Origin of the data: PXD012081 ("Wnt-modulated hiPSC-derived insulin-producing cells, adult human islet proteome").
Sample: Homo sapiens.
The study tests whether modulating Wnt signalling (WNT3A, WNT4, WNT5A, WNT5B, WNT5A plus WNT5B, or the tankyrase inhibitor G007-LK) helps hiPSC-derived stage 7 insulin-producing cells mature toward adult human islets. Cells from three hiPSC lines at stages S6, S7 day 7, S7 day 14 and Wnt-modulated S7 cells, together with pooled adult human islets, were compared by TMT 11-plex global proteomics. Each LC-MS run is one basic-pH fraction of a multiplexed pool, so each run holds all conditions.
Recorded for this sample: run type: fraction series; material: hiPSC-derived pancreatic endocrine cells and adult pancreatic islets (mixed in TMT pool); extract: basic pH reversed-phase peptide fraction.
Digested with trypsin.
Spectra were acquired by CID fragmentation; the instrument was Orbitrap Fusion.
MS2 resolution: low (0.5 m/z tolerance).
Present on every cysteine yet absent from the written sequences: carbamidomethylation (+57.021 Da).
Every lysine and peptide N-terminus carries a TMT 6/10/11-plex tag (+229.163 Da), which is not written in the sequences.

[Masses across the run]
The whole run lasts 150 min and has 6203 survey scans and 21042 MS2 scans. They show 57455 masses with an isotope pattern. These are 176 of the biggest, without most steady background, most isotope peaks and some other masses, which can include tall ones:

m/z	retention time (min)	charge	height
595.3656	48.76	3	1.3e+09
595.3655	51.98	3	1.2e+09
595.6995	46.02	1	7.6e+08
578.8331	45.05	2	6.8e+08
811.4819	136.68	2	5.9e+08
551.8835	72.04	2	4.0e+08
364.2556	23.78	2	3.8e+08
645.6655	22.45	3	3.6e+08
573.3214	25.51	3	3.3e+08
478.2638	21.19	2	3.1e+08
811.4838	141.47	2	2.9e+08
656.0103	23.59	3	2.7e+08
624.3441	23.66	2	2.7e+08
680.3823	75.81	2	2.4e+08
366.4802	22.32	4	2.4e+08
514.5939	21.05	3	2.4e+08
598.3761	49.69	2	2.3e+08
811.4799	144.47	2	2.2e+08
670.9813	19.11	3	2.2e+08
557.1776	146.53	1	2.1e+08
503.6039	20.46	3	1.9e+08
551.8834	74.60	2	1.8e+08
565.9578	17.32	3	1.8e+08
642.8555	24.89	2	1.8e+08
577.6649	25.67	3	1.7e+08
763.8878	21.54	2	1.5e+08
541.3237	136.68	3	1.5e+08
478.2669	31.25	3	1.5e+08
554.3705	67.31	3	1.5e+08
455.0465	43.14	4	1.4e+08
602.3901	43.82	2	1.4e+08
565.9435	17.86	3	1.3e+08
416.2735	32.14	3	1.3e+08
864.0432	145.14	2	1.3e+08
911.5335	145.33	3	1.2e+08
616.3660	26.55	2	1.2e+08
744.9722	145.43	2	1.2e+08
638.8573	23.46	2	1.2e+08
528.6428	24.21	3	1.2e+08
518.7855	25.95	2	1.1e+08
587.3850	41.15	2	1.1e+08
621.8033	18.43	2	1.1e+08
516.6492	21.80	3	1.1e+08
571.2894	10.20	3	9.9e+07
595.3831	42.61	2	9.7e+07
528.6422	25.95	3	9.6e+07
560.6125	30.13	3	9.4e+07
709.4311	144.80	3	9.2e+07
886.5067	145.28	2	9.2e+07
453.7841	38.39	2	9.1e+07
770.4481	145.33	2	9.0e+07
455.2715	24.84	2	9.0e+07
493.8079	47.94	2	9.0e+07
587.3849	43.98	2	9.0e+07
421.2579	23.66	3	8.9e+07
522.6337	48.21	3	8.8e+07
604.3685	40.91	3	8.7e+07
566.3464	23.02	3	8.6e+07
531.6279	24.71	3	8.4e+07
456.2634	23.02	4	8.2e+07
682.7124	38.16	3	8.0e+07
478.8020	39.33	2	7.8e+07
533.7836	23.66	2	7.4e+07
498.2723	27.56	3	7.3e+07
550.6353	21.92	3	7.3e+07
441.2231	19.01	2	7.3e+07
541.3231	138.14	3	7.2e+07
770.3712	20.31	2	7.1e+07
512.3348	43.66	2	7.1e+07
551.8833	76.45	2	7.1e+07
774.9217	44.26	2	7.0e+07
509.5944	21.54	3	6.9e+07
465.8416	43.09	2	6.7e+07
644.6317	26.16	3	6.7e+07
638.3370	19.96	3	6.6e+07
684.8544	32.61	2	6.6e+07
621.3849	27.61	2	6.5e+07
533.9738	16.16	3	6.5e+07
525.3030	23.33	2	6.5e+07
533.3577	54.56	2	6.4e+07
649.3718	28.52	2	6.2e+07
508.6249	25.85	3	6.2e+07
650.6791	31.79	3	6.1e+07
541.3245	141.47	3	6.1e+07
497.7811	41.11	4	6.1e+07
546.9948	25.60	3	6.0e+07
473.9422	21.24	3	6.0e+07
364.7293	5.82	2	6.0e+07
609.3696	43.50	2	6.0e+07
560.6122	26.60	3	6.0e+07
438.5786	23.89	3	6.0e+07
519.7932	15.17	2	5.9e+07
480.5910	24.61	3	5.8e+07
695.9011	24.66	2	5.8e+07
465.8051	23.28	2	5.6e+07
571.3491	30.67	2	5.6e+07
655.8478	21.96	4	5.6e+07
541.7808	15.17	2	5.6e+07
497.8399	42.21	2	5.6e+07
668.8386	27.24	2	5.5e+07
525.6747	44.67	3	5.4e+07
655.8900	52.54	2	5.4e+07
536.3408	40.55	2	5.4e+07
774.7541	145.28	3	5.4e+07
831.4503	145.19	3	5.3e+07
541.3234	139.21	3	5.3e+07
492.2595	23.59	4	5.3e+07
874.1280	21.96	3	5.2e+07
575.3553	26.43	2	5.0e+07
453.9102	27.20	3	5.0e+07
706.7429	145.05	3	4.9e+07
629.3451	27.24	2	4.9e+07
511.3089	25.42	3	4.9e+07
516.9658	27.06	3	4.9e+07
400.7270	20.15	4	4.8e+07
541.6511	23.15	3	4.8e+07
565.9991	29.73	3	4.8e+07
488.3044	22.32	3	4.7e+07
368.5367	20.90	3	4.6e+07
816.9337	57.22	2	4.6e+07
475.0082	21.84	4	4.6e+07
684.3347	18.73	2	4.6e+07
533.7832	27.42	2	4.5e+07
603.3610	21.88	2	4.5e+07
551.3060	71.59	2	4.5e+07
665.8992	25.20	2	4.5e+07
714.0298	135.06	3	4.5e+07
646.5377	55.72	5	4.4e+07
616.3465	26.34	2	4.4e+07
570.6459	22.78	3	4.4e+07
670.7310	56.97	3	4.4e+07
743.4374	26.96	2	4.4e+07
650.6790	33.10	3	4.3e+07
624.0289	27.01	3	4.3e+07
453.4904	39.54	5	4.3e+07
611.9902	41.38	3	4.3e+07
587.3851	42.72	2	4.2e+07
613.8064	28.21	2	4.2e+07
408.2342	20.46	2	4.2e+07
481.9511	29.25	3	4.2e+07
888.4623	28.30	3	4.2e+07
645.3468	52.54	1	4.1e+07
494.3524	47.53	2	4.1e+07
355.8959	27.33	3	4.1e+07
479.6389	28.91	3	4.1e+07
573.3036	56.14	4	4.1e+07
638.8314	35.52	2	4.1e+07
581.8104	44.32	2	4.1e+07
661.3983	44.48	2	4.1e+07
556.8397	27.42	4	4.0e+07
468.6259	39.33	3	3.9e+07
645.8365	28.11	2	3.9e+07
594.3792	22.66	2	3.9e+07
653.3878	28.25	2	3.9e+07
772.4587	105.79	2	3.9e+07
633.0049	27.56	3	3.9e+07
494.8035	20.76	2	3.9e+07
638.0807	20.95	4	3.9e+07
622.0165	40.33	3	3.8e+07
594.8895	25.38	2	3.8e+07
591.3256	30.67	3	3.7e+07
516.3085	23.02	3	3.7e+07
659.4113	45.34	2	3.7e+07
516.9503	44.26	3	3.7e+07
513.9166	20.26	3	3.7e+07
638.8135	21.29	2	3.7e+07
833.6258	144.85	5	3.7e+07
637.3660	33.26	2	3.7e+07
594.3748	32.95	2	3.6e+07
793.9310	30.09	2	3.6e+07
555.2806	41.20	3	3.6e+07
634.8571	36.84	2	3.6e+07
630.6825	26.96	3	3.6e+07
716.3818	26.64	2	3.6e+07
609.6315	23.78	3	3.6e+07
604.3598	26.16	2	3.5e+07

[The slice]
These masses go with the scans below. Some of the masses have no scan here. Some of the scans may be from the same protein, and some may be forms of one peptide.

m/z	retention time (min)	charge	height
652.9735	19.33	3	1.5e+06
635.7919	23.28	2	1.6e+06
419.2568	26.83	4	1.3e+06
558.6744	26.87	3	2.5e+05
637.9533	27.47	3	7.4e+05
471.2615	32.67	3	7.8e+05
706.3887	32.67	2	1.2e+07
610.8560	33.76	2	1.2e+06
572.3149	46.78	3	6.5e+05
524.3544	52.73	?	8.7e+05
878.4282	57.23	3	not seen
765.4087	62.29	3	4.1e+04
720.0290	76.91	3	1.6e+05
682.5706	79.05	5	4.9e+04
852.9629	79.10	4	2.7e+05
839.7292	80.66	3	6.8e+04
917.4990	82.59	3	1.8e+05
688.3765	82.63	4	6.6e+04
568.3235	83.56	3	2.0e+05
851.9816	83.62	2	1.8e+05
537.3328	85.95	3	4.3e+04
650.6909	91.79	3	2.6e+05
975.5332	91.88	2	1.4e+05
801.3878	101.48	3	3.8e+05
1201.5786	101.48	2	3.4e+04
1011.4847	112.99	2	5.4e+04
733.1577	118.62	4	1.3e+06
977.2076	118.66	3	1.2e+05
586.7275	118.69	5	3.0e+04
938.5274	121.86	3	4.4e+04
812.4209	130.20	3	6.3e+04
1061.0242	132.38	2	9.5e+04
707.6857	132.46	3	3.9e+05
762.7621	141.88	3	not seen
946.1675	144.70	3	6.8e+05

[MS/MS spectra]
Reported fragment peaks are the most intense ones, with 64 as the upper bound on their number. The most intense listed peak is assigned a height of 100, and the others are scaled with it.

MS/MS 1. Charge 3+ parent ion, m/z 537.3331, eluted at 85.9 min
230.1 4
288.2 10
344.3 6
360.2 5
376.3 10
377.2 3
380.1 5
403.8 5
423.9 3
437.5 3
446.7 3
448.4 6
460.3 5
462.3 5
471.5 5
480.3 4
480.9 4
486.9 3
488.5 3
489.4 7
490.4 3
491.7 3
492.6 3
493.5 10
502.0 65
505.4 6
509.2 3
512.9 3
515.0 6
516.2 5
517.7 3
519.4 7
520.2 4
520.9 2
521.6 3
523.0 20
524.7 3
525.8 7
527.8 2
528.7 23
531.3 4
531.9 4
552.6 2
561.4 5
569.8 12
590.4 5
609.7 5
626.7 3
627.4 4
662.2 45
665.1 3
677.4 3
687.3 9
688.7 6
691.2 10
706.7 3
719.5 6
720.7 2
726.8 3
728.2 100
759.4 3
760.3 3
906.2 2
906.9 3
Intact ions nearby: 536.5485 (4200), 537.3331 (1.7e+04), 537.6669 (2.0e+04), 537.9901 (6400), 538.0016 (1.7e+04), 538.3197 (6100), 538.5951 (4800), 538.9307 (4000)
Fragment annotation: y1 +K = 376.3 | y2 +I = 489.4 | y3 +T = 590.4 | y4 +P = 687.3 | b4 = 719.5 | b6²⁺ +GF = 462.3 | b7-H2O²⁺ = 502.0 | y1 M+1 = 377.2 | y2 M+1 = 490.4 | b4 M+1 = 720.7
Proposed sequence: YGIRGFPTIK
Assignment confidence: 99%
From: Protein disulfide-isomerase A6 (PDIA6, Q15084)

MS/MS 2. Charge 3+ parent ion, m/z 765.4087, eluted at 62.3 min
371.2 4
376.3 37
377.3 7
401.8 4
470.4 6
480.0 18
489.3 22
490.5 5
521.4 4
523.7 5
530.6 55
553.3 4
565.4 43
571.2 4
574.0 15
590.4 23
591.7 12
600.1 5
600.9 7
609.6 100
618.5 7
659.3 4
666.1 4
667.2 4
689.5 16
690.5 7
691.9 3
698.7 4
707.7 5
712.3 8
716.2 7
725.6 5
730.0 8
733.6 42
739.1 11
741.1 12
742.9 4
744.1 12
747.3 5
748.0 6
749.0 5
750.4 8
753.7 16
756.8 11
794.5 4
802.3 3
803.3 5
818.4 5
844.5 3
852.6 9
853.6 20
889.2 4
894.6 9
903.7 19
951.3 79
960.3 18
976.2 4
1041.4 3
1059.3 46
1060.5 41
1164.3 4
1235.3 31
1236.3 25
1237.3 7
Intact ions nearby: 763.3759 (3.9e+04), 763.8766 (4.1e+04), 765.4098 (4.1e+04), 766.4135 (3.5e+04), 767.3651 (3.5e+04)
Fragment annotation: y1 +K = 376.3 | y2 +I = 489.3 | y3 +T = 590.4 | y4 +V = 689.5 | y5 +E = 818.4 | y8 +PGS = 1059.3 | y8²⁺ = 530.6 | y9²⁺ +A = 565.4 | b5 = 802.3 | b10 = 1235.3 | b10²⁺ = 618.5 | b13²⁺ +PGS = 739.1 | b15²⁺ +EV = 852.6 | b16²⁺ +T = 903.7 | b17²⁺ +I = 960.3 | b9-H2O²⁺ = 574.0 | b10-H2O²⁺ = 609.6 | b13-H2O²⁺ = 730.0 | b16-H2O²⁺ = 894.6 | b17-H2O²⁺ = 951.3 | y1 M+1 = 377.3 | y2 M+1 = 490.5 | y4 M+1 = 690.5 | b10 M+1 = 1236.3
Proposed sequence: DLSQESSSTAPGSEVTIK
Assignment confidence: 99%
From: Nuclear receptor coactivator 2 (NCOA2, Q15596)

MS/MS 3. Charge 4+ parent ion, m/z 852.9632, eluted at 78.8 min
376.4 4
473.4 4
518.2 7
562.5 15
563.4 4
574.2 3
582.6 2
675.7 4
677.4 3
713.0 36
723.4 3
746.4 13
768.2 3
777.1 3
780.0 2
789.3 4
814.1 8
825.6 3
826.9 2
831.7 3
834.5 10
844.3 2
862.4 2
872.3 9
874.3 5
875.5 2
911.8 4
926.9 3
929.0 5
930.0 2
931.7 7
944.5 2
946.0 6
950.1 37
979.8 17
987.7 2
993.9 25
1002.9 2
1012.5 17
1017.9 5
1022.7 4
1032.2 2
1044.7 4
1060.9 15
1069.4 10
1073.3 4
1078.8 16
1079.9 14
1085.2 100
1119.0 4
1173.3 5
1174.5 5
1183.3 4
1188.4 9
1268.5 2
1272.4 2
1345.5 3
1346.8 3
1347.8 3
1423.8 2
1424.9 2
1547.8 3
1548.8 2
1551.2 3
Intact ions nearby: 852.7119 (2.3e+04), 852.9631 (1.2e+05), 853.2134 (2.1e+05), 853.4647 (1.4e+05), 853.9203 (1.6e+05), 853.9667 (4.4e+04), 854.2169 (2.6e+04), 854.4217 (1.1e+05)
Fragment annotation: y1 +K = 376.4 | y3 +GE = 562.5 | y4 +D = 677.4 | y8 = 1423.8 | y9²⁺ +E = 777.1 | y11²⁺ +KN = 1012.5 | y12²⁺ +L = 1069.4 | y13³⁺ +V = 746.4 | y14²⁺ +E = 1183.3 | y16²⁺ +GI = 1268.5 | y21³⁺ = 979.8 | b2 +NE = 473.4 | b3 +T = 574.2 | b7 = 874.3 | b9 +GI = 1044.7 | b13²⁺ = 872.3 | b14²⁺ +N = 929.0 | b15²⁺ +E = 993.9 | b18²⁺ +PYE = 1188.4 | b20³⁺ +KD = 950.1 | y12-NH3²⁺ = 1060.9 | y3 M+1 = 563.4 | y8 M+1 = 1424.9
Proposed sequence: NETGGGEGIEVLKNEPYEKDGEK
Assignment confidence: 99%
From: Phosphatidylinositol transfer protein beta isoform (PITPNB, P48739)

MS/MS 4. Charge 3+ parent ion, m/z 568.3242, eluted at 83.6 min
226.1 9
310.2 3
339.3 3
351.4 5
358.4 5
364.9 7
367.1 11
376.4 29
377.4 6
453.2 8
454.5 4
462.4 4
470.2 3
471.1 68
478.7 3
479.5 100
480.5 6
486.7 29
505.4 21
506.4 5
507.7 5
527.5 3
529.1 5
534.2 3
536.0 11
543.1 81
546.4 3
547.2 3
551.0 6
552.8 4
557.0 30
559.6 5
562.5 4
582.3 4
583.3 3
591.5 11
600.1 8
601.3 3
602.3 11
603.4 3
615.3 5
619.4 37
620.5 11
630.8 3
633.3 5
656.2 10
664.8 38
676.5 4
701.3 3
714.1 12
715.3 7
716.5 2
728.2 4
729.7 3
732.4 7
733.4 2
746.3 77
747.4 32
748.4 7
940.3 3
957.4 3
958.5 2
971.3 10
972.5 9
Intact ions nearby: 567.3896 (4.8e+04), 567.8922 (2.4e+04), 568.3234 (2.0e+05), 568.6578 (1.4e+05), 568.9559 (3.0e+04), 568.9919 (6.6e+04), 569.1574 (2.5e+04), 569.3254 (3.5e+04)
Fragment annotation: y1 +K = 376.4 | y2 +E = 505.4 | y3 +N = 619.4 | y4 +L = 732.4 | y4²⁺ = 367.1 | y6²⁺ +PQ = 479.5 | y7²⁺ +L = 536.0 | b3 +NAM = 546.4 | b4 +S = 633.3 | b5 +L = 746.3 | b7 +PQ = 971.3 | b7²⁺ = 486.7 | b8²⁺ +L = 543.1 | b9²⁺ +N = 600.1 | b10²⁺ +E = 664.8 | y3-NH3 = 602.3 | y1 M+1 = 377.4 | y2 M+1 = 506.4 | y3-NH3 M+1 = 603.4 | y3 M+1 = 620.5 | y4 M+1 = 733.4 | b5 M+1 = 747.4
Proposed sequence: NAMSLPQLNEK
Assignment confidence: 99%
From: Cdc42 effector protein 4 (CDC42EP4, Q9H3Q1)

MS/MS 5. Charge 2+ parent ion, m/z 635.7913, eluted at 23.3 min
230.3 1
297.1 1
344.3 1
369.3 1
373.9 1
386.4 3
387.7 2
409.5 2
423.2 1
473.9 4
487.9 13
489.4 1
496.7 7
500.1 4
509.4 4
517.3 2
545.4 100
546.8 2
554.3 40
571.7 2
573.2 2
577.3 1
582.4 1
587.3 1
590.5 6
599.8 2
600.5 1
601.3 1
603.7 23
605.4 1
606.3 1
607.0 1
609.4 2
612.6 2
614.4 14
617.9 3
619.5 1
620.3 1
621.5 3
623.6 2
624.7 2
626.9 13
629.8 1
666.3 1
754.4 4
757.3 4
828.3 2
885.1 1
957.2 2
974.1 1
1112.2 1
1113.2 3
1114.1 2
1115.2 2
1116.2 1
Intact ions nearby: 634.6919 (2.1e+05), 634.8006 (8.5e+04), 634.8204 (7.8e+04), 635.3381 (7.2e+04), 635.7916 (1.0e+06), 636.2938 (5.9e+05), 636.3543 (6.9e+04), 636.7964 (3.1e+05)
Fragment annotation: y6 = 754.4 | b1 +R = 386.4 | b2 +M = 517.3 | b3 +P = 614.4 | b4²⁺ +C = 387.7 | b6²⁺ +AE = 487.9 | b7²⁺ +D = 545.4 | b4-NH3 = 757.3 | parent-H2O²⁺ = 626.9
Proposed sequence: RMPCAEDY
Assignment confidence: 99%
From: Albumin (ALB, P02768)

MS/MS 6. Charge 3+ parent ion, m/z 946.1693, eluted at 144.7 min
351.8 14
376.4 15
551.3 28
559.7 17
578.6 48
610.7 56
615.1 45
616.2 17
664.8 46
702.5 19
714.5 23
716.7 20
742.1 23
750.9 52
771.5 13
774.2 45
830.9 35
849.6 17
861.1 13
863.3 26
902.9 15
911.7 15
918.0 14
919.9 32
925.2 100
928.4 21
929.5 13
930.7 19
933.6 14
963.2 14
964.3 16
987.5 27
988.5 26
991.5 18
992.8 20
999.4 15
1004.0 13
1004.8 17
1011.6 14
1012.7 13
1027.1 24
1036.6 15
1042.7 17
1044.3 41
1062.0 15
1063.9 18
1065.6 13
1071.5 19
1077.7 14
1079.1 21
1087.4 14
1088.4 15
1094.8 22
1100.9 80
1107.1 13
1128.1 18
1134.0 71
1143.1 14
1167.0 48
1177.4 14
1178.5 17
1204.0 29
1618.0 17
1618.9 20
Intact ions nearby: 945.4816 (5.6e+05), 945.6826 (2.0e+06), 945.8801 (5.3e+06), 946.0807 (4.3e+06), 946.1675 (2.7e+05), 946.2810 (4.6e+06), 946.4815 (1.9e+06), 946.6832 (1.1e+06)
Fragment annotation: y1 +K = 376.4 | y6 = 863.3 | y7 +Q = 991.5 | y12 = 1618.0 | b2 +KD = 702.5 | b2²⁺ = 351.8 | b7²⁺ = 610.7 | b9²⁺ +PD = 716.7 | b10²⁺ +D = 774.2 | b11²⁺ +I = 830.9 | b13²⁺ +WQ = 987.5 | b14²⁺ +L = 1044.3 | a3 = 771.5 | b15²⁺ or b6-NH3 = 1087.4 | y12 M+1 = 1618.9
Proposed sequence: KDPTGM(ox)DPDDIWQLSSSLK
Assignment confidence: 99%
From: Signal peptidase complex subunit 2 (SPCS2, Q15005)

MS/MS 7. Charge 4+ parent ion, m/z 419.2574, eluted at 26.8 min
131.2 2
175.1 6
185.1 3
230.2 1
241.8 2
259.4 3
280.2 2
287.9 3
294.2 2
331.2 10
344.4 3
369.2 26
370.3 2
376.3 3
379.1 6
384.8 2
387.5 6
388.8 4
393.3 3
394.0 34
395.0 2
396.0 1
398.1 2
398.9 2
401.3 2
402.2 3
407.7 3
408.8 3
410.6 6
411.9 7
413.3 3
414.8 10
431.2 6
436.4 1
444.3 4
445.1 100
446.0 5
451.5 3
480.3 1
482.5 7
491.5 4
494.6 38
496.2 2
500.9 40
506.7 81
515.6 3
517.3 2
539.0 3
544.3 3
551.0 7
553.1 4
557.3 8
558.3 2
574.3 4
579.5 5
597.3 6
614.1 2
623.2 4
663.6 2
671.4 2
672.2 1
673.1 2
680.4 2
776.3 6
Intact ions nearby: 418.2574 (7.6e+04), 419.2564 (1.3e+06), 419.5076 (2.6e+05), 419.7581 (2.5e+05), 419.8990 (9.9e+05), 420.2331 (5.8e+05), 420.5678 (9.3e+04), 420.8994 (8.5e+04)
Fragment annotation: y1 +R = 175.1 | y2 +R = 331.2 | y5 +GSV = 574.3 | y5²⁺ = 287.9 | y7²⁺ +VL = 394.0 | y8²⁺ +D = 451.5 | y10²⁺ +GE = 544.3 | b4²⁺ = 445.1 | b5²⁺ +V = 494.6 | b6²⁺ +L = 551.0 | b7²⁺ +G = 579.5 | b10³⁺ +SVR = 500.9 | y5-NH3 = 557.3 | y9-H2O²⁺ = 506.7 | parent-H2O⁴⁺ = 414.8 | y5-NH3 M+1 = 558.3
Proposed sequence: KGEDVLGSVRR
Assignment confidence: 99%
From: Methionine--tRNA ligase, cytoplasmic (MARS1, P56192)

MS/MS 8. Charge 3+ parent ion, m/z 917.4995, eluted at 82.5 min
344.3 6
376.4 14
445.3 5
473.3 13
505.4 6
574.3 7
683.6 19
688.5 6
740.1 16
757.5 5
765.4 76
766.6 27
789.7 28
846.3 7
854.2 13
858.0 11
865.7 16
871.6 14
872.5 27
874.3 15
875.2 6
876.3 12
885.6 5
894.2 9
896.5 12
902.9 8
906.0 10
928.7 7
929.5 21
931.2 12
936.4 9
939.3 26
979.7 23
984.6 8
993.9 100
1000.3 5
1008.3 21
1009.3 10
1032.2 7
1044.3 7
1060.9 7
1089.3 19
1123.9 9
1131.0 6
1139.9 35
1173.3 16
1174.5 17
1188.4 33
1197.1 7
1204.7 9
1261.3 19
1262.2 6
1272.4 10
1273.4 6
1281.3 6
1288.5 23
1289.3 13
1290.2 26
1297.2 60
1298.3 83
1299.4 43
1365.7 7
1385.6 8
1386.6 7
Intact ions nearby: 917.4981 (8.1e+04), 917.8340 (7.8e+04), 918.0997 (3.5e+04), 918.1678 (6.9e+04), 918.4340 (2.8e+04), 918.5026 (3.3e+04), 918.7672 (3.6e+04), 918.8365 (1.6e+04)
Against scan 3, the neutral mass is about 658.35 Da lighter. The peaks in common include that scan's b3, b7, b9, b13²⁺, b15²⁺, b18²⁺ and y1. Moved by the same mass, divided by the ion's charge: that scan's y8 to 765.4 (y4 here), y12²⁺ to 740.1 (y8²⁺ here), y14²⁺ to 854.2 (y10²⁺ here), y16²⁺ to 939.3 (y12²⁺ here).
Fragment annotation: y1 +K = 376.4 | y2 +E = 505.4 | y4 +PY = 765.4 | y5 +E = 894.2 | y6 +N = 1008.3 | y7 +K = 1365.7 | y8²⁺ +L = 740.1 | y9²⁺ +V = 789.7 | y10²⁺ +E = 854.2 | y12²⁺ +GI = 939.3 | y14²⁺ +GE = 1032.2 | y16²⁺ +GG = 1089.3 | y17²⁺ +T = 1139.9 | b3 +NET = 574.3 | b7 = 874.3 | b8 +G = 931.2 | b9 +I = 1044.3 | b10 +E = 1173.3 | b11 +V = 1272.4 | b12 +L = 1385.6 | b13²⁺ +K = 872.5 | b15²⁺ +NE = 993.9 | b17²⁺ +PY = 1123.9 | b18²⁺ +E = 1188.4 | y5-H2O = 876.3 | b15-H2O²⁺ = 984.6 | a7 = 846.3 | y4 M+1 = 766.6 | b7 M+1 = 875.2 | y6 M+1 = 1009.3 | b11 M+1 = 1273.4 | b12 M+1 = 1386.6
Proposed sequence: NETGGGEGIEVLKNEPYEK
Assignment confidence: 99%
From: Phosphatidylinositol transfer protein beta isoform (PITPNB, P48739)

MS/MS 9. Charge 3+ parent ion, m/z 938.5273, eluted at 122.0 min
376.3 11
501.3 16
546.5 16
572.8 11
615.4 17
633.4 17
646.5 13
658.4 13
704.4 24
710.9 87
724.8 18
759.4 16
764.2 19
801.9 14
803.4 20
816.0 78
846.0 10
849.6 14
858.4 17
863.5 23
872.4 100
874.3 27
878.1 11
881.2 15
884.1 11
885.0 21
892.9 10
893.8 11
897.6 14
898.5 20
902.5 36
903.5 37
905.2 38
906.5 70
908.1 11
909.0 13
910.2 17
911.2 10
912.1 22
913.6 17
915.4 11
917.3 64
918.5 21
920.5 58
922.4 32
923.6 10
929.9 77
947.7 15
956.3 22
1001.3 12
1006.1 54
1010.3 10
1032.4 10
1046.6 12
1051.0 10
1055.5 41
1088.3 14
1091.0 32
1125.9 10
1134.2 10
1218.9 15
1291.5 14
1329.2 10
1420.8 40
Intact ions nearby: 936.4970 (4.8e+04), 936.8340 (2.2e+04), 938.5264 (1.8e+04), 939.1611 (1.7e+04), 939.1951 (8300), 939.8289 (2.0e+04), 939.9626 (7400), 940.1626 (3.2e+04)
Fragment annotation: y1 +K = 376.3 | y3 +GL = 546.5 | y4 +S = 633.4 | y5 +A = 704.4 | y6 +V = 803.4 | y7 +V = 902.5 | b9²⁺ = 724.8 | b11²⁺ +NY = 863.5 | b14²⁺ +SVV = 1006.1 | b15²⁺ +V = 1055.5 | b16²⁺ +A = 1091.0 | b15-H2O²⁺ = 1046.6 | b5²⁺ or y8²⁺ = 501.3 | b5 or y8 = 1001.3
Proposed sequence: VKAEN(deam)GFQDNYSVVVASGLK
Assignment confidence: 65%
Also possible: VKAENGFQ(deam)DNYSVVVASGLK (prob. 10%); VKAENGFQDN(deam)YSVVVASGLK (prob. 10%); anything else (prob. 15%)
Localization is not certain.
From: Dual E2 ubiquitin-conjugating enzyme/E3 ubiquitin-protein ligase BIRC6 (BIRC6, Q9NR09)

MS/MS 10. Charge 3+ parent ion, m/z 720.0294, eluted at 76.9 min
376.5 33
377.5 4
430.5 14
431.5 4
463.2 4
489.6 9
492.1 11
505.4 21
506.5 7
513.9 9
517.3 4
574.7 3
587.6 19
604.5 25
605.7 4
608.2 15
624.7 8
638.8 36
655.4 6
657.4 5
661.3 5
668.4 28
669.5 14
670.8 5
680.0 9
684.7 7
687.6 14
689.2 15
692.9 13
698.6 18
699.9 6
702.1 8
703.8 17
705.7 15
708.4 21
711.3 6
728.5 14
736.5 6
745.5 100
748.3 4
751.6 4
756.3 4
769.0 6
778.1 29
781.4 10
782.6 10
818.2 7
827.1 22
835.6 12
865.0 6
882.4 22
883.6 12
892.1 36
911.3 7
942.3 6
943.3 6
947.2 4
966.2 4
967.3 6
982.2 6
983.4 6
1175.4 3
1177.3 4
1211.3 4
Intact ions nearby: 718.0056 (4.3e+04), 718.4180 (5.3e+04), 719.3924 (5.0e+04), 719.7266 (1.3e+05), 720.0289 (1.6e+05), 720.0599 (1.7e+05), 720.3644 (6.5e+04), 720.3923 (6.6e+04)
Fragment annotation: y1 +K = 376.5 | y2 +I = 489.6 | y3 +D = 604.5 | y4 +V = 703.8 | y9²⁺ = 624.7 | b3 +VGM = 517.3 | b4 +G = 574.7 | b8²⁺ = 513.9 | b12²⁺ = 728.5 | b13²⁺ +V = 778.1 | b14²⁺ +D = 835.6 | b15²⁺ +I = 892.1 | y3-NH3 = 587.6 | y1 M+1 = 377.5 | y3 M+1 = 605.7
Proposed sequence: VGMGSSYN(deam)GQDEVDIK
Assignment confidence: 85%
Also possible: anything else (prob. 15%)
From: Alpha-ketoglutarate-dependent dioxygenase FTO (FTO, Q9C0B1)

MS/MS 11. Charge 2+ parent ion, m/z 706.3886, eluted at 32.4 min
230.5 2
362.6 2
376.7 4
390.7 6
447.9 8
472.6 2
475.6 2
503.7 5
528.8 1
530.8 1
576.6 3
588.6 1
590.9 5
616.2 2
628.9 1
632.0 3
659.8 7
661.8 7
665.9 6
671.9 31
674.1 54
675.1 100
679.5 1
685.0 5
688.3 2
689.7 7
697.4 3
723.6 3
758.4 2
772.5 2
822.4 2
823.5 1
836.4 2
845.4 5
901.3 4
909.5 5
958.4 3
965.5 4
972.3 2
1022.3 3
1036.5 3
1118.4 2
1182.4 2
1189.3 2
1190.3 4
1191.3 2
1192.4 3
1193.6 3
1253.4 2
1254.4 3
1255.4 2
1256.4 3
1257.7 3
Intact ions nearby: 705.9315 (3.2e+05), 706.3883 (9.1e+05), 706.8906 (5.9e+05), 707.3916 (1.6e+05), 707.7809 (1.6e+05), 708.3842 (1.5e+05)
Fragment annotation: y3 +EAK = 576.6 | y4 +M(ox) = 723.6 | y6 +SV = 909.5 | b4 = 689.7 | b6 +M(ox)E = 965.5
Proposed sequence: CLSVM(ox)EAK
Assignment confidence: 90%
From: Alanine--tRNA ligase, cytoplasmic (AARS1, P49588)

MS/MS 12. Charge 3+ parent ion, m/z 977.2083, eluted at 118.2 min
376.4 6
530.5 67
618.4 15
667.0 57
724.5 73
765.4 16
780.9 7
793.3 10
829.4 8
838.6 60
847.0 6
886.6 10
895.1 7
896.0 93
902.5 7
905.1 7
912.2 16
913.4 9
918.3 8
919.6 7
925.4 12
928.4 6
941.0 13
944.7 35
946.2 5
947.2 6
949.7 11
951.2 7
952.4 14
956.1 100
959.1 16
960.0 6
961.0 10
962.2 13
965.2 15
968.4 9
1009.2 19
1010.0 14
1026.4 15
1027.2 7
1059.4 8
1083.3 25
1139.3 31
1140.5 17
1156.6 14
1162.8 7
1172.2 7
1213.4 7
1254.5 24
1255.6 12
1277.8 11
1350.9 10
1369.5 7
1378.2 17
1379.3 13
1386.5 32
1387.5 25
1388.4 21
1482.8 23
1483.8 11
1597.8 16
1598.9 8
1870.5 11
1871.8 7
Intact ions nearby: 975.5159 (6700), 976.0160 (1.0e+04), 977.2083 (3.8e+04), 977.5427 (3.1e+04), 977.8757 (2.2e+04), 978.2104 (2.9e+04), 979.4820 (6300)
Fragment annotation: y1 +K = 376.4 | y3 +NQ = 618.4 | y4 +F = 765.4 | y5 +F = 912.2 | y6 +N = 1026.4 | y7 +L = 1139.3 | y8 +D = 1254.5 | y9 +D = 1369.5 | y10 +L = 1482.8 | y11 +D = 1597.8 | y16²⁺ = 1172.2 | b2 +KK = 944.7 | b3 +D = 1059.4 | b3²⁺ = 530.5 | b6²⁺ +ASD = 667.0 | b7²⁺ +D = 724.5 | b8²⁺ +L = 780.9 | b9²⁺ +D = 838.6 | b10²⁺ +D = 896.0 | b11²⁺ +L = 952.4 | b13²⁺ +NF = 1083.3 | b14²⁺ +F = 1156.6 | b16²⁺ +NQ = 1277.8 | b9-H2O²⁺ = 829.4 | y5 M+1 = 913.4 | y6 M+1 = 1027.2 | y7 M+1 = 1140.5 | y8 M+1 = 1255.6 | y10 M+1 = 1483.8 | y11 M+1 = 1598.9
Proposed sequence: KKDASDDLDDLNFFNQK
Assignment confidence: 99%
From: Eukaryotic translation initiation factor 2 subunit 2 (EIF2S2, P20042)

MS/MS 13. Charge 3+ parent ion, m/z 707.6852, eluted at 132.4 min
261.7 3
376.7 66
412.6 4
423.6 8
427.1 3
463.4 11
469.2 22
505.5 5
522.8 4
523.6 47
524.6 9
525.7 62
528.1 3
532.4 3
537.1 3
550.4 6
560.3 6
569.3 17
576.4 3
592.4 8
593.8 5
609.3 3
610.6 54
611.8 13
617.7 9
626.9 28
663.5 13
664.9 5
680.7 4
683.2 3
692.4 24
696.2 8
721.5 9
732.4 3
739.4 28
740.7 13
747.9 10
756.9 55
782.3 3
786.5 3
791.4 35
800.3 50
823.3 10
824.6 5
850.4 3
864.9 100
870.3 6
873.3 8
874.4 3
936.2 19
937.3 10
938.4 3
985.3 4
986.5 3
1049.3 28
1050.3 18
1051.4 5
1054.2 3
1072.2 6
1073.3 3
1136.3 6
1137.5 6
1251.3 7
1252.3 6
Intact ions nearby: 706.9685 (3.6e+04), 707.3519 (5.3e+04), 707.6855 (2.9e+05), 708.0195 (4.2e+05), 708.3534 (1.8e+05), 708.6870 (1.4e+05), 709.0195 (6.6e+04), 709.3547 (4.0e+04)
Fragment annotation: y2 +FK = 523.6 | y3 +S = 610.6 | y4 +E = 739.4 | y7²⁺ +SDM = 537.1 | b4 = 663.5 | b5 +C = 823.3 | b6 +L = 936.2 | b7²⁺ +L = 525.7 | b8²⁺ +S = 569.3 | b12²⁺ = 800.3 | b9-H2O²⁺ or b9-NH3²⁺ = 617.7 | y2 M+1 = 524.6 | y3 M+1 = 611.8 | b6 M+1 = 937.3
Proposed sequence: M(ox)QSACLLSDMESFK
Assignment confidence: 99%
From: Rab3 GTPase-activating protein catalytic subunit (RAB3GAP1, Q15042)

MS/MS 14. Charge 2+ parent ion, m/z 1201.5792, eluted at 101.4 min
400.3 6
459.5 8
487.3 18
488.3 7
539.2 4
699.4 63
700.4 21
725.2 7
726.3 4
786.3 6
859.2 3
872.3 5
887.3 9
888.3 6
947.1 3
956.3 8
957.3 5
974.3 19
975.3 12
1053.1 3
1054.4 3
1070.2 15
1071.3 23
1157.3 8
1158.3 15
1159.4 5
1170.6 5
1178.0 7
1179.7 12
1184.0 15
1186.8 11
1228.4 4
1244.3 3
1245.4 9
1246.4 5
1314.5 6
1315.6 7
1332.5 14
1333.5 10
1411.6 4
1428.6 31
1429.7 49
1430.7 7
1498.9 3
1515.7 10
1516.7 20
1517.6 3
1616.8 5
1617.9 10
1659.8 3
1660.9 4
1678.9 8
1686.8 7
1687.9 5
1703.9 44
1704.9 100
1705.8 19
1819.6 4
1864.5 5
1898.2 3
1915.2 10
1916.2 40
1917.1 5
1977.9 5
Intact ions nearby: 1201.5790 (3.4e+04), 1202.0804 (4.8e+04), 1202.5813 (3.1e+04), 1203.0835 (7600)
Fragment annotation: y4 = 539.2 | y5 +W = 725.2 | y6 +F = 872.3 | y8 +PT = 1070.2 | y9 +S = 1157.3 | y10 +S = 1244.3 | y12 +PS = 1428.6 | y13 +S = 1515.7 | y14 +T = 1616.8 | y15 +S = 1703.9 | y17 +PD = 1916.2 | b2 +LG = 400.3 | b3 +S = 487.3 | b5 +PD = 699.4 | b6 +S = 786.3 | b7 +T = 887.3 | b8 +S = 974.3 | b9 +P = 1071.3 | b10 +S = 1158.3 | b11 +S = 1245.4 | b12 +S = 1332.5 | b13 +P = 1429.7 | b17 = 1977.9 | b12-NH3 = 1315.6 | b15-H2O = 1659.8 | b8-H2O or y7-NH3 = 956.3 | b3 M+1 = 488.3 | b5 M+1 = 700.4 | y5 M+1 = 726.3 | b7 M+1 = 888.3 | b8 M+1 = 975.3 | b10 M+1 = 1159.4 | b11 M+1 = 1246.4 | b12 M+1 = 1333.5 | b13 M+1 = 1430.7 | y17 M+1 = 1917.1
Proposed sequence: LGSPDSTSPSSSPTFWNYSR
Assignment confidence: 99%
From: Transmembrane protein 209 (TMEM209, Q96SK2)

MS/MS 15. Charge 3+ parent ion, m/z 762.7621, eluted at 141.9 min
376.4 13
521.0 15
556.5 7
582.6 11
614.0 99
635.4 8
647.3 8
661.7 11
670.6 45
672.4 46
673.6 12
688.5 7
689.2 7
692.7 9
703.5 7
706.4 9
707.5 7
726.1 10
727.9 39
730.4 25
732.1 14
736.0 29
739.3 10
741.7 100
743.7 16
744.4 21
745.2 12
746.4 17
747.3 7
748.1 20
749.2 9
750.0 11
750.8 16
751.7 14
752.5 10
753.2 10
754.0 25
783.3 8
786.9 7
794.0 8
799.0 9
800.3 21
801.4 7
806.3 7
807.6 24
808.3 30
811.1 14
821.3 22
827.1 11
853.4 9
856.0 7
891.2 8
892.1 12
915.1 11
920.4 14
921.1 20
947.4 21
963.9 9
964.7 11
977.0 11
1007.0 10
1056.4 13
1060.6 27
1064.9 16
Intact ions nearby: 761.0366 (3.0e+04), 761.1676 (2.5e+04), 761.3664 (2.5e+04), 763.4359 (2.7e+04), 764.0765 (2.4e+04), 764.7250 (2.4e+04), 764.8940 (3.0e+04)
Fragment annotation: y6 = 672.4 | y7 +Q = 800.3 | y8 +F = 947.4 | y9 +L = 1060.6 | b7²⁺ = 521.0 | b8²⁺ +A = 556.5 | b9²⁺ +D = 614.0 | b10²⁺ +L = 670.6 | b16²⁺ = 1007.0 | y6 M+1 = 673.6 | y7 M+1 = 801.4
Proposed sequence: QRELGLNADLFQPTSLVR
Assignment confidence: 99%
From: E3 ubiquitin-protein ligase HECTD3 (HECTD3, Q5T447)

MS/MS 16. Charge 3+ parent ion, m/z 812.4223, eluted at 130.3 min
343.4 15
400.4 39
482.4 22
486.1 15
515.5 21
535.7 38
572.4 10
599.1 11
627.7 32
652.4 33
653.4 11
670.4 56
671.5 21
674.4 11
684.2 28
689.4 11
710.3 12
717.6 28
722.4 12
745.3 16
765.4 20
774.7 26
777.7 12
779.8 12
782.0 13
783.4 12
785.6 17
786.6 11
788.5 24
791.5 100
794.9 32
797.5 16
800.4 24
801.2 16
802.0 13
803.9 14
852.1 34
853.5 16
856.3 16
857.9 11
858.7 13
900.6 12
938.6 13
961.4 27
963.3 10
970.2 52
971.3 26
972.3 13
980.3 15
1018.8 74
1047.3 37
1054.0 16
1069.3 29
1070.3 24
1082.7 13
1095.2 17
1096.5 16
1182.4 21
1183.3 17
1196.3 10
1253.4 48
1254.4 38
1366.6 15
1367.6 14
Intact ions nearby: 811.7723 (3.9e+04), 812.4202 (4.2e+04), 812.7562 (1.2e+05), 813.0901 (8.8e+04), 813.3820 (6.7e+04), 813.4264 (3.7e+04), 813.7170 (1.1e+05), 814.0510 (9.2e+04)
Fragment annotation: y4 = 400.4 | y6 +HD = 652.4 | y7 +L = 765.4 | y8 +S = 852.1 | y9 +Q = 980.3 | y10 +D = 1095.2 | y11 +T = 1196.3 | y11²⁺ = 599.1 | y12 +G = 1253.4 | y12²⁺ = 627.7 | y13 +L = 1366.6 | y13²⁺ = 684.2 | y19²⁺ = 1047.3 | b5 = 856.3 | b6 +N = 970.2 | b7 +V = 1069.3 | b8 +L = 1182.4 | b16²⁺ = 1018.8 | b17²⁺ +A = 1054.0 | b18²⁺ +G = 1082.7 | y9-NH3 = 963.3 | b12-H2O²⁺ = 783.4 | b4 or b10²⁺ = 670.4 | y6 M+1 = 653.4 | b6 M+1 = 971.3 | b7 M+1 = 1070.3 | b8 M+1 = 1183.3 | y12 M+1 = 1254.4 | y13 M+1 = 1367.6
Proposed sequence: LPTEWNVLGTDQSLHDAGPR
Assignment confidence: 99%
From: A-kinase anchor protein 13 (AKAP13, Q12802)

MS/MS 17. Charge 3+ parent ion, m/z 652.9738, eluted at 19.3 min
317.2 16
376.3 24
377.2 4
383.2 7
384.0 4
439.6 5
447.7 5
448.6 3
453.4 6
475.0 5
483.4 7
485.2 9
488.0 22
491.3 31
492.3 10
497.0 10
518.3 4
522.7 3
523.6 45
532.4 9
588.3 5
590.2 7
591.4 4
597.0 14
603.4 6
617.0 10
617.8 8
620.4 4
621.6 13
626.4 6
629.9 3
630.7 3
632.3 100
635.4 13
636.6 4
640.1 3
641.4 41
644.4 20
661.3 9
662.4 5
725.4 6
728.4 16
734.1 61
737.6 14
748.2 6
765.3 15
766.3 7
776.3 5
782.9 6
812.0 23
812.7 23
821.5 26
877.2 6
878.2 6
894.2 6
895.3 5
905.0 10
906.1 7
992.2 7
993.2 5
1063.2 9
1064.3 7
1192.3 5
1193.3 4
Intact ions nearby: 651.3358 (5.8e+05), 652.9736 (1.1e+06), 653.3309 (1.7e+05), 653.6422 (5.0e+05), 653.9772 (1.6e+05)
Fragment annotation: y1 +K = 376.3 | y2 +D = 491.3 | y4 +NC = 765.3 | y4²⁺ = 383.2 | y5²⁺ +E = 447.7 | y6²⁺ +A = 483.4 | b3 +TCV = 590.2 | b4 +A = 661.3 | b5 +D = 776.3 | b7²⁺ +ES = 497.0 | b8²⁺ +A = 532.4 | b9²⁺ +E = 597.0 | b8-H2O²⁺ = 523.6 | y11²⁺ or b11²⁺ = 734.1 | y1 M+1 = 377.2 | y2 M+1 = 492.3 | b4 M+1 = 662.4 | y4 M+1 = 766.3
Proposed sequence: TCVADESAENCDK
Assignment confidence: 99%
From: Albumin (ALB, P02768)

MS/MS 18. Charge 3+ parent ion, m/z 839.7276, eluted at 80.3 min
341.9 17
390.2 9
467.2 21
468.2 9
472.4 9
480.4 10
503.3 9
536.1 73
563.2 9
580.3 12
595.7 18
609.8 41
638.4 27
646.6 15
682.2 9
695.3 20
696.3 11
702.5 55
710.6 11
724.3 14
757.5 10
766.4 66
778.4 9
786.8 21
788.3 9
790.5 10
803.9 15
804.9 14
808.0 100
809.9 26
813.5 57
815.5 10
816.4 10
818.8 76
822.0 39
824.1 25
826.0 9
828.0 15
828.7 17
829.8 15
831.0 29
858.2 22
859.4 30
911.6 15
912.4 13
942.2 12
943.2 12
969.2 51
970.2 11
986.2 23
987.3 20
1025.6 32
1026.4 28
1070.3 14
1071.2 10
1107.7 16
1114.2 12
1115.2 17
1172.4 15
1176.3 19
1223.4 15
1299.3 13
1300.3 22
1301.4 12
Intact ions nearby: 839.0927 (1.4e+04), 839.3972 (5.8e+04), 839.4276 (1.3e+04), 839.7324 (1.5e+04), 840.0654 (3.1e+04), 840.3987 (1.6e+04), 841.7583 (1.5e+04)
Fragment annotation: y3 +YER = 467.2 | y4 +I = 580.3 | y5 +D = 695.3 | y6 +Y = 858.2 | y7 +Q = 986.2 | y12²⁺ = 788.3 | b4 = 682.2 | b4²⁺ = 341.9 | b5 +M = 813.5 | b7²⁺ +EQ(deam) = 536.1 | b8²⁺ +F = 609.8 | b9²⁺ +G = 638.4 | b10²⁺ +Q = 702.5 | b11²⁺ +Q = 766.4 | b14²⁺ +QYD = 969.2 | b16²⁺ +IY = 1107.7 | b17²⁺ +E = 1172.4 | b11-H2O²⁺ = 757.5 | y3 M+1 = 468.2 | y5 M+1 = 696.3
Proposed sequence: TVHDMEQ(deam)FGQQQYDIYER
Assignment confidence: 80%
Also possible: anything else (prob. 20%)
From: Plakophilin-4 (PKP4, Q99569), if the peptide is right

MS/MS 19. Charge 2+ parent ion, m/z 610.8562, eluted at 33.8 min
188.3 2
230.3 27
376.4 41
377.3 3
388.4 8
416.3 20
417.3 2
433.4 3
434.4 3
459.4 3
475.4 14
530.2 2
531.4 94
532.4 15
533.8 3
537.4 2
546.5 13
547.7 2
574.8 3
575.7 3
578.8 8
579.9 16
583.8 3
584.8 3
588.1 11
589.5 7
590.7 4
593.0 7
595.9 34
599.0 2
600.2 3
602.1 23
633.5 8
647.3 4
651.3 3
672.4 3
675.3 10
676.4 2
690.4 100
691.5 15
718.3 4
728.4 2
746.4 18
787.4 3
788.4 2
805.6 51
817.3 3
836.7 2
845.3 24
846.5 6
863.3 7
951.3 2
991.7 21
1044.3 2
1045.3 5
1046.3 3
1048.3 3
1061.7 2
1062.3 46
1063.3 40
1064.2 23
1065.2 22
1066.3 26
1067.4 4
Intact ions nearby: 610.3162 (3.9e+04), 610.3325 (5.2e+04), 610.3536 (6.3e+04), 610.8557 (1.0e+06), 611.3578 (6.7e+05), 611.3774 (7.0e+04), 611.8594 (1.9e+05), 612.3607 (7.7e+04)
Fragment annotation: y1 +K = 376.4 | y2 +V = 475.4 | y3 +A = 546.5 | y4 +S = 633.5 | y5 +G = 690.4 | y6 +D = 805.6 | b1 +W = 416.3 | b2 +D = 531.4 | b4 +GS = 675.3 | b5 +A = 746.4 | b5-H2O = 728.4 | a1 = 388.4 | parent-H2O²⁺ = 602.1 | y1 M+1 = 377.3 | b1 M+1 = 417.3 | b2 M+1 = 532.4 | b4 M+1 = 676.4 | y5 M+1 = 691.5
Proposed sequence: WDGSAVK
Assignment confidence: 99%
From: Signal peptidase complex subunit 2 (SPCS2, Q15005)

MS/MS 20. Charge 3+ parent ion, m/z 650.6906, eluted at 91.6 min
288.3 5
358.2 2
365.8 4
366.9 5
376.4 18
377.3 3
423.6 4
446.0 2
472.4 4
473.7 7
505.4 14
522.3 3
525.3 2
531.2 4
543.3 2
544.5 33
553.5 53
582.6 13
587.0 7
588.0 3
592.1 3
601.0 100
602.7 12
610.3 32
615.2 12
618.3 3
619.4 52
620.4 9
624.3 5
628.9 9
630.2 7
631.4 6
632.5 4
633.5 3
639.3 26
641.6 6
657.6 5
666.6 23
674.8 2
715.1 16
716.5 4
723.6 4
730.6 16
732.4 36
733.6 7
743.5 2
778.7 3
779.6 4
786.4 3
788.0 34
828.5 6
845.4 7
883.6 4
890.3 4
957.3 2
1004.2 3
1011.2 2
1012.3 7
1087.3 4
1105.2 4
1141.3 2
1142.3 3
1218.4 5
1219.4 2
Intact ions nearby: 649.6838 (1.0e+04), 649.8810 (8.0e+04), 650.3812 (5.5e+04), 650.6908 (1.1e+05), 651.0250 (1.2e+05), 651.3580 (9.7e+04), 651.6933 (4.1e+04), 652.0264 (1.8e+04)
Fragment annotation: y1 +K = 376.4 | y2 +E = 505.4 | y3 +N = 619.4 | y4 +I = 732.4 | y5 +L = 845.4 | b5 = 730.6 | b8²⁺ +CNT = 553.5 | b9²⁺ +L = 610.3 | b10²⁺ +I = 666.6 | b11²⁺ +N = 723.6 | b12²⁺ +E = 788.0 | y5-NH3 = 828.5 | b8-H2O²⁺ = 544.5 | b9-H2O²⁺ = 601.0 | y1 M+1 = 377.3 | y3 M+1 = 620.4 | y4 M+1 = 733.6
Proposed sequence: AGCIVCNTLINEK
Assignment confidence: 99%
From: Galectin-8 (LGALS8, O00214)

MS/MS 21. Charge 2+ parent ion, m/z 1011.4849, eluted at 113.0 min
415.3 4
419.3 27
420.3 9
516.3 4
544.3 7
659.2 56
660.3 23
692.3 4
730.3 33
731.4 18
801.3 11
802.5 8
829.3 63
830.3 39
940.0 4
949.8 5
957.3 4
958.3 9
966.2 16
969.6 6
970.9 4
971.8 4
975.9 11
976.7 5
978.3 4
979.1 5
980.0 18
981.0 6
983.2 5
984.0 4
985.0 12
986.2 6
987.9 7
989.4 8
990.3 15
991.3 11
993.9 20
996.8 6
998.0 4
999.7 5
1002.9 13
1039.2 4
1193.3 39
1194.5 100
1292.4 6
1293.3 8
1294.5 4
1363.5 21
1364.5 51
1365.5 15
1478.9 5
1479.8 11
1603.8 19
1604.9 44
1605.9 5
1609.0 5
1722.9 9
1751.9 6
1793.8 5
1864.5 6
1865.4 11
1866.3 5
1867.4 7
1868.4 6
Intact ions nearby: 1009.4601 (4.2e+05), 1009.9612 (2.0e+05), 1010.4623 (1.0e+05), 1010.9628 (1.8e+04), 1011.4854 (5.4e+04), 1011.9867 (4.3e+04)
Fragment annotation: y3 +FPR = 419.3 | y6 +SAD = 692.3 | y8 +CM = 983.2 | y10 +PL = 1193.3 | y11 +V = 1292.4 | y12 +A = 1363.5 | b2 +AN = 415.3 | b3 +E = 544.3 | b4 +D = 659.2 | b5 +A = 730.3 | b6 +V = 829.3 | b13 = 1603.8 | y8-NH3 = 966.2 | a6 = 801.3 | y3 M+1 = 420.3 | b4 M+1 = 660.3 | b5 M+1 = 731.4 | b6 M+1 = 830.3 | y8 M+1 = 984.0
Proposed sequence: ANEDAVPLCMSADFPR
Assignment confidence: 99%
From: Alpha-ketoglutarate-dependent dioxygenase FTO (FTO, Q9C0B1)

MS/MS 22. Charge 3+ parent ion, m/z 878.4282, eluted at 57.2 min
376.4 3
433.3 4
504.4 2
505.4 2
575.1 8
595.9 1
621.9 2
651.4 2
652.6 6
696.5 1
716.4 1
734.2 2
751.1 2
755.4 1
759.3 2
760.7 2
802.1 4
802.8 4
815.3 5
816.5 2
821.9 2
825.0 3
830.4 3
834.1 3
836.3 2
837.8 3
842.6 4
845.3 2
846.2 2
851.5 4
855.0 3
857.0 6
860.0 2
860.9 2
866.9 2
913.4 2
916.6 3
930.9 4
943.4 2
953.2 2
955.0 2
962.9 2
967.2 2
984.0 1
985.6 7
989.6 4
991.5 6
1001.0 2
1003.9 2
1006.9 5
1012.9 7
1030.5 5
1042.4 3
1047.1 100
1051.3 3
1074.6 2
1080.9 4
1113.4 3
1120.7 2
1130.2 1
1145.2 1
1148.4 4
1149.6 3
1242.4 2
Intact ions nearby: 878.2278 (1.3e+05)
Fragment annotation: y1 +K = 376.4 | y2 +E = 505.4 | y4 +YM(ox) = 815.3 | y6 +SQ = 1030.5 | y11²⁺ = 825.0 | b5 = 759.3 | b7 +LL = 985.6 | b9²⁺ +QE = 621.9 | b15²⁺ = 991.5 | y4 M+1 = 816.5
Proposed sequence: QEASNLLQESNCSQYM(ox)EK
Assignment confidence: 99%
From: Cullin-2 (CUL2, Q13617)

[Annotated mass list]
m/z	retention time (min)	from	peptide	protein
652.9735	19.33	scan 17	TCVADESAENCDK	ALB
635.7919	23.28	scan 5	RMPCAEDY	ALB
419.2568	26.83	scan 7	KGEDVLGSVRR	MARS1
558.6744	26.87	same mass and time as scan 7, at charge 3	KGEDVLGSVRR	MARS1
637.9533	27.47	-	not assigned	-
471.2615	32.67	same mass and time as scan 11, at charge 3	CLSVM(ox)EAK	AARS1
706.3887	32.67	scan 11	CLSVM(ox)EAK	AARS1
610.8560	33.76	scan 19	WDGSAVK	SPCS2
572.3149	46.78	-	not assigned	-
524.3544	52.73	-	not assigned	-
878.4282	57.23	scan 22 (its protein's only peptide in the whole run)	QEASNLLQESNCSQYM(ox)EK	CUL2 (rests on one peptide)
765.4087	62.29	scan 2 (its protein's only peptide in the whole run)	DLSQESSSTAPGSEVTIK	NCOA2 (rests on one peptide)
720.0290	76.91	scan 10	VGMGSSYN(deam)GQDEVDIK	FTO
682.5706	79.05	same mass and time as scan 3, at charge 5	NETGGGEGIEVLKNEPYEKDGEK	PITPNB
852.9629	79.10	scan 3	NETGGGEGIEVLKNEPYEKDGEK	PITPNB
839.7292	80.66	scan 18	TVHDMEQ(deam)FGQQQYDIYER (uncertain)	PKP4, if the peptide is right
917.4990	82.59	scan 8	NETGGGEGIEVLKNEPYEK	PITPNB
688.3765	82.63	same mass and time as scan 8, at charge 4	NETGGGEGIEVLKNEPYEK	PITPNB
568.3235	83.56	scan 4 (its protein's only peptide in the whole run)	NAMSLPQLNEK	CDC42EP4 (rests on one peptide)
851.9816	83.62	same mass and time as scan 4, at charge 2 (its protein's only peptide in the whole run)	NAMSLPQLNEK	CDC42EP4 (rests on one peptide)
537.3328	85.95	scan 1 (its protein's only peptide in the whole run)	YGIRGFPTIK	PDIA6 (rests on one peptide)
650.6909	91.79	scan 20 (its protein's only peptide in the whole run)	AGCIVCNTLINEK	LGALS8 (rests on one peptide)
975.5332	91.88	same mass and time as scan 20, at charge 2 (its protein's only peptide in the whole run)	AGCIVCNTLINEK	LGALS8 (rests on one peptide)
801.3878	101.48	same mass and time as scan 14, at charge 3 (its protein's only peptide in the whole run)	LGSPDSTSPSSSPTFWNYSR	TMEM209 (rests on one peptide)
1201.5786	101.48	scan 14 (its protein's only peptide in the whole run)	LGSPDSTSPSSSPTFWNYSR	TMEM209 (rests on one peptide)
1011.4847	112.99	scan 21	ANEDAVPLCMSADFPR	FTO
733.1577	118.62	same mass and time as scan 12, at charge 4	KKDASDDLDDLNFFNQK	EIF2S2
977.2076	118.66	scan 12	KKDASDDLDDLNFFNQK	EIF2S2
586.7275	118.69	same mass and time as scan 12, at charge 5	KKDASDDLDDLNFFNQK	EIF2S2
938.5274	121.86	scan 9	VKAEN(deam)GFQDNYSVVVASGLK (site uncertain)	BIRC6
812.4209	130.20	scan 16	LPTEWNVLGTDQSLHDAGPR	AKAP13
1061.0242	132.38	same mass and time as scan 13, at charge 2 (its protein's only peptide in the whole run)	M(ox)QSACLLSDMESFK	RAB3GAP1 (rests on one peptide)
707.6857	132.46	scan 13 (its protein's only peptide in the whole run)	M(ox)QSACLLSDMESFK	RAB3GAP1 (rests on one peptide)
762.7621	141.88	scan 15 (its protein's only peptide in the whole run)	QRELGLNADLFQPTSLVR	HECTD3 (rests on one peptide)
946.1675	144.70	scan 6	KDPTGM(ox)DPDDIWQLSSSLK	SPCS2

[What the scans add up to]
- Scans 3 and 8: 2 peptides of Phosphatidylinositol transfer protein beta isoform (PITPNB, P48739). These scans cover residues 32-54 of its 271 residues.
- Scans 5 and 17: 2 peptides of Albumin (ALB, P02768). These scans cover residues 76-88 and 469-476 of its 609 residues.
- Scans 6 and 19: 2 peptides of Signal peptidase complex subunit 2 (SPCS2, Q15005). These scans cover residues 51-57 and 146-164 of its 226 residues.
- Scans 10 and 21: 2 peptides of Alpha-ketoglutarate-dependent dioxygenase FTO (FTO, Q9C0B1). These scans cover residues 163-194 of its 505 residues.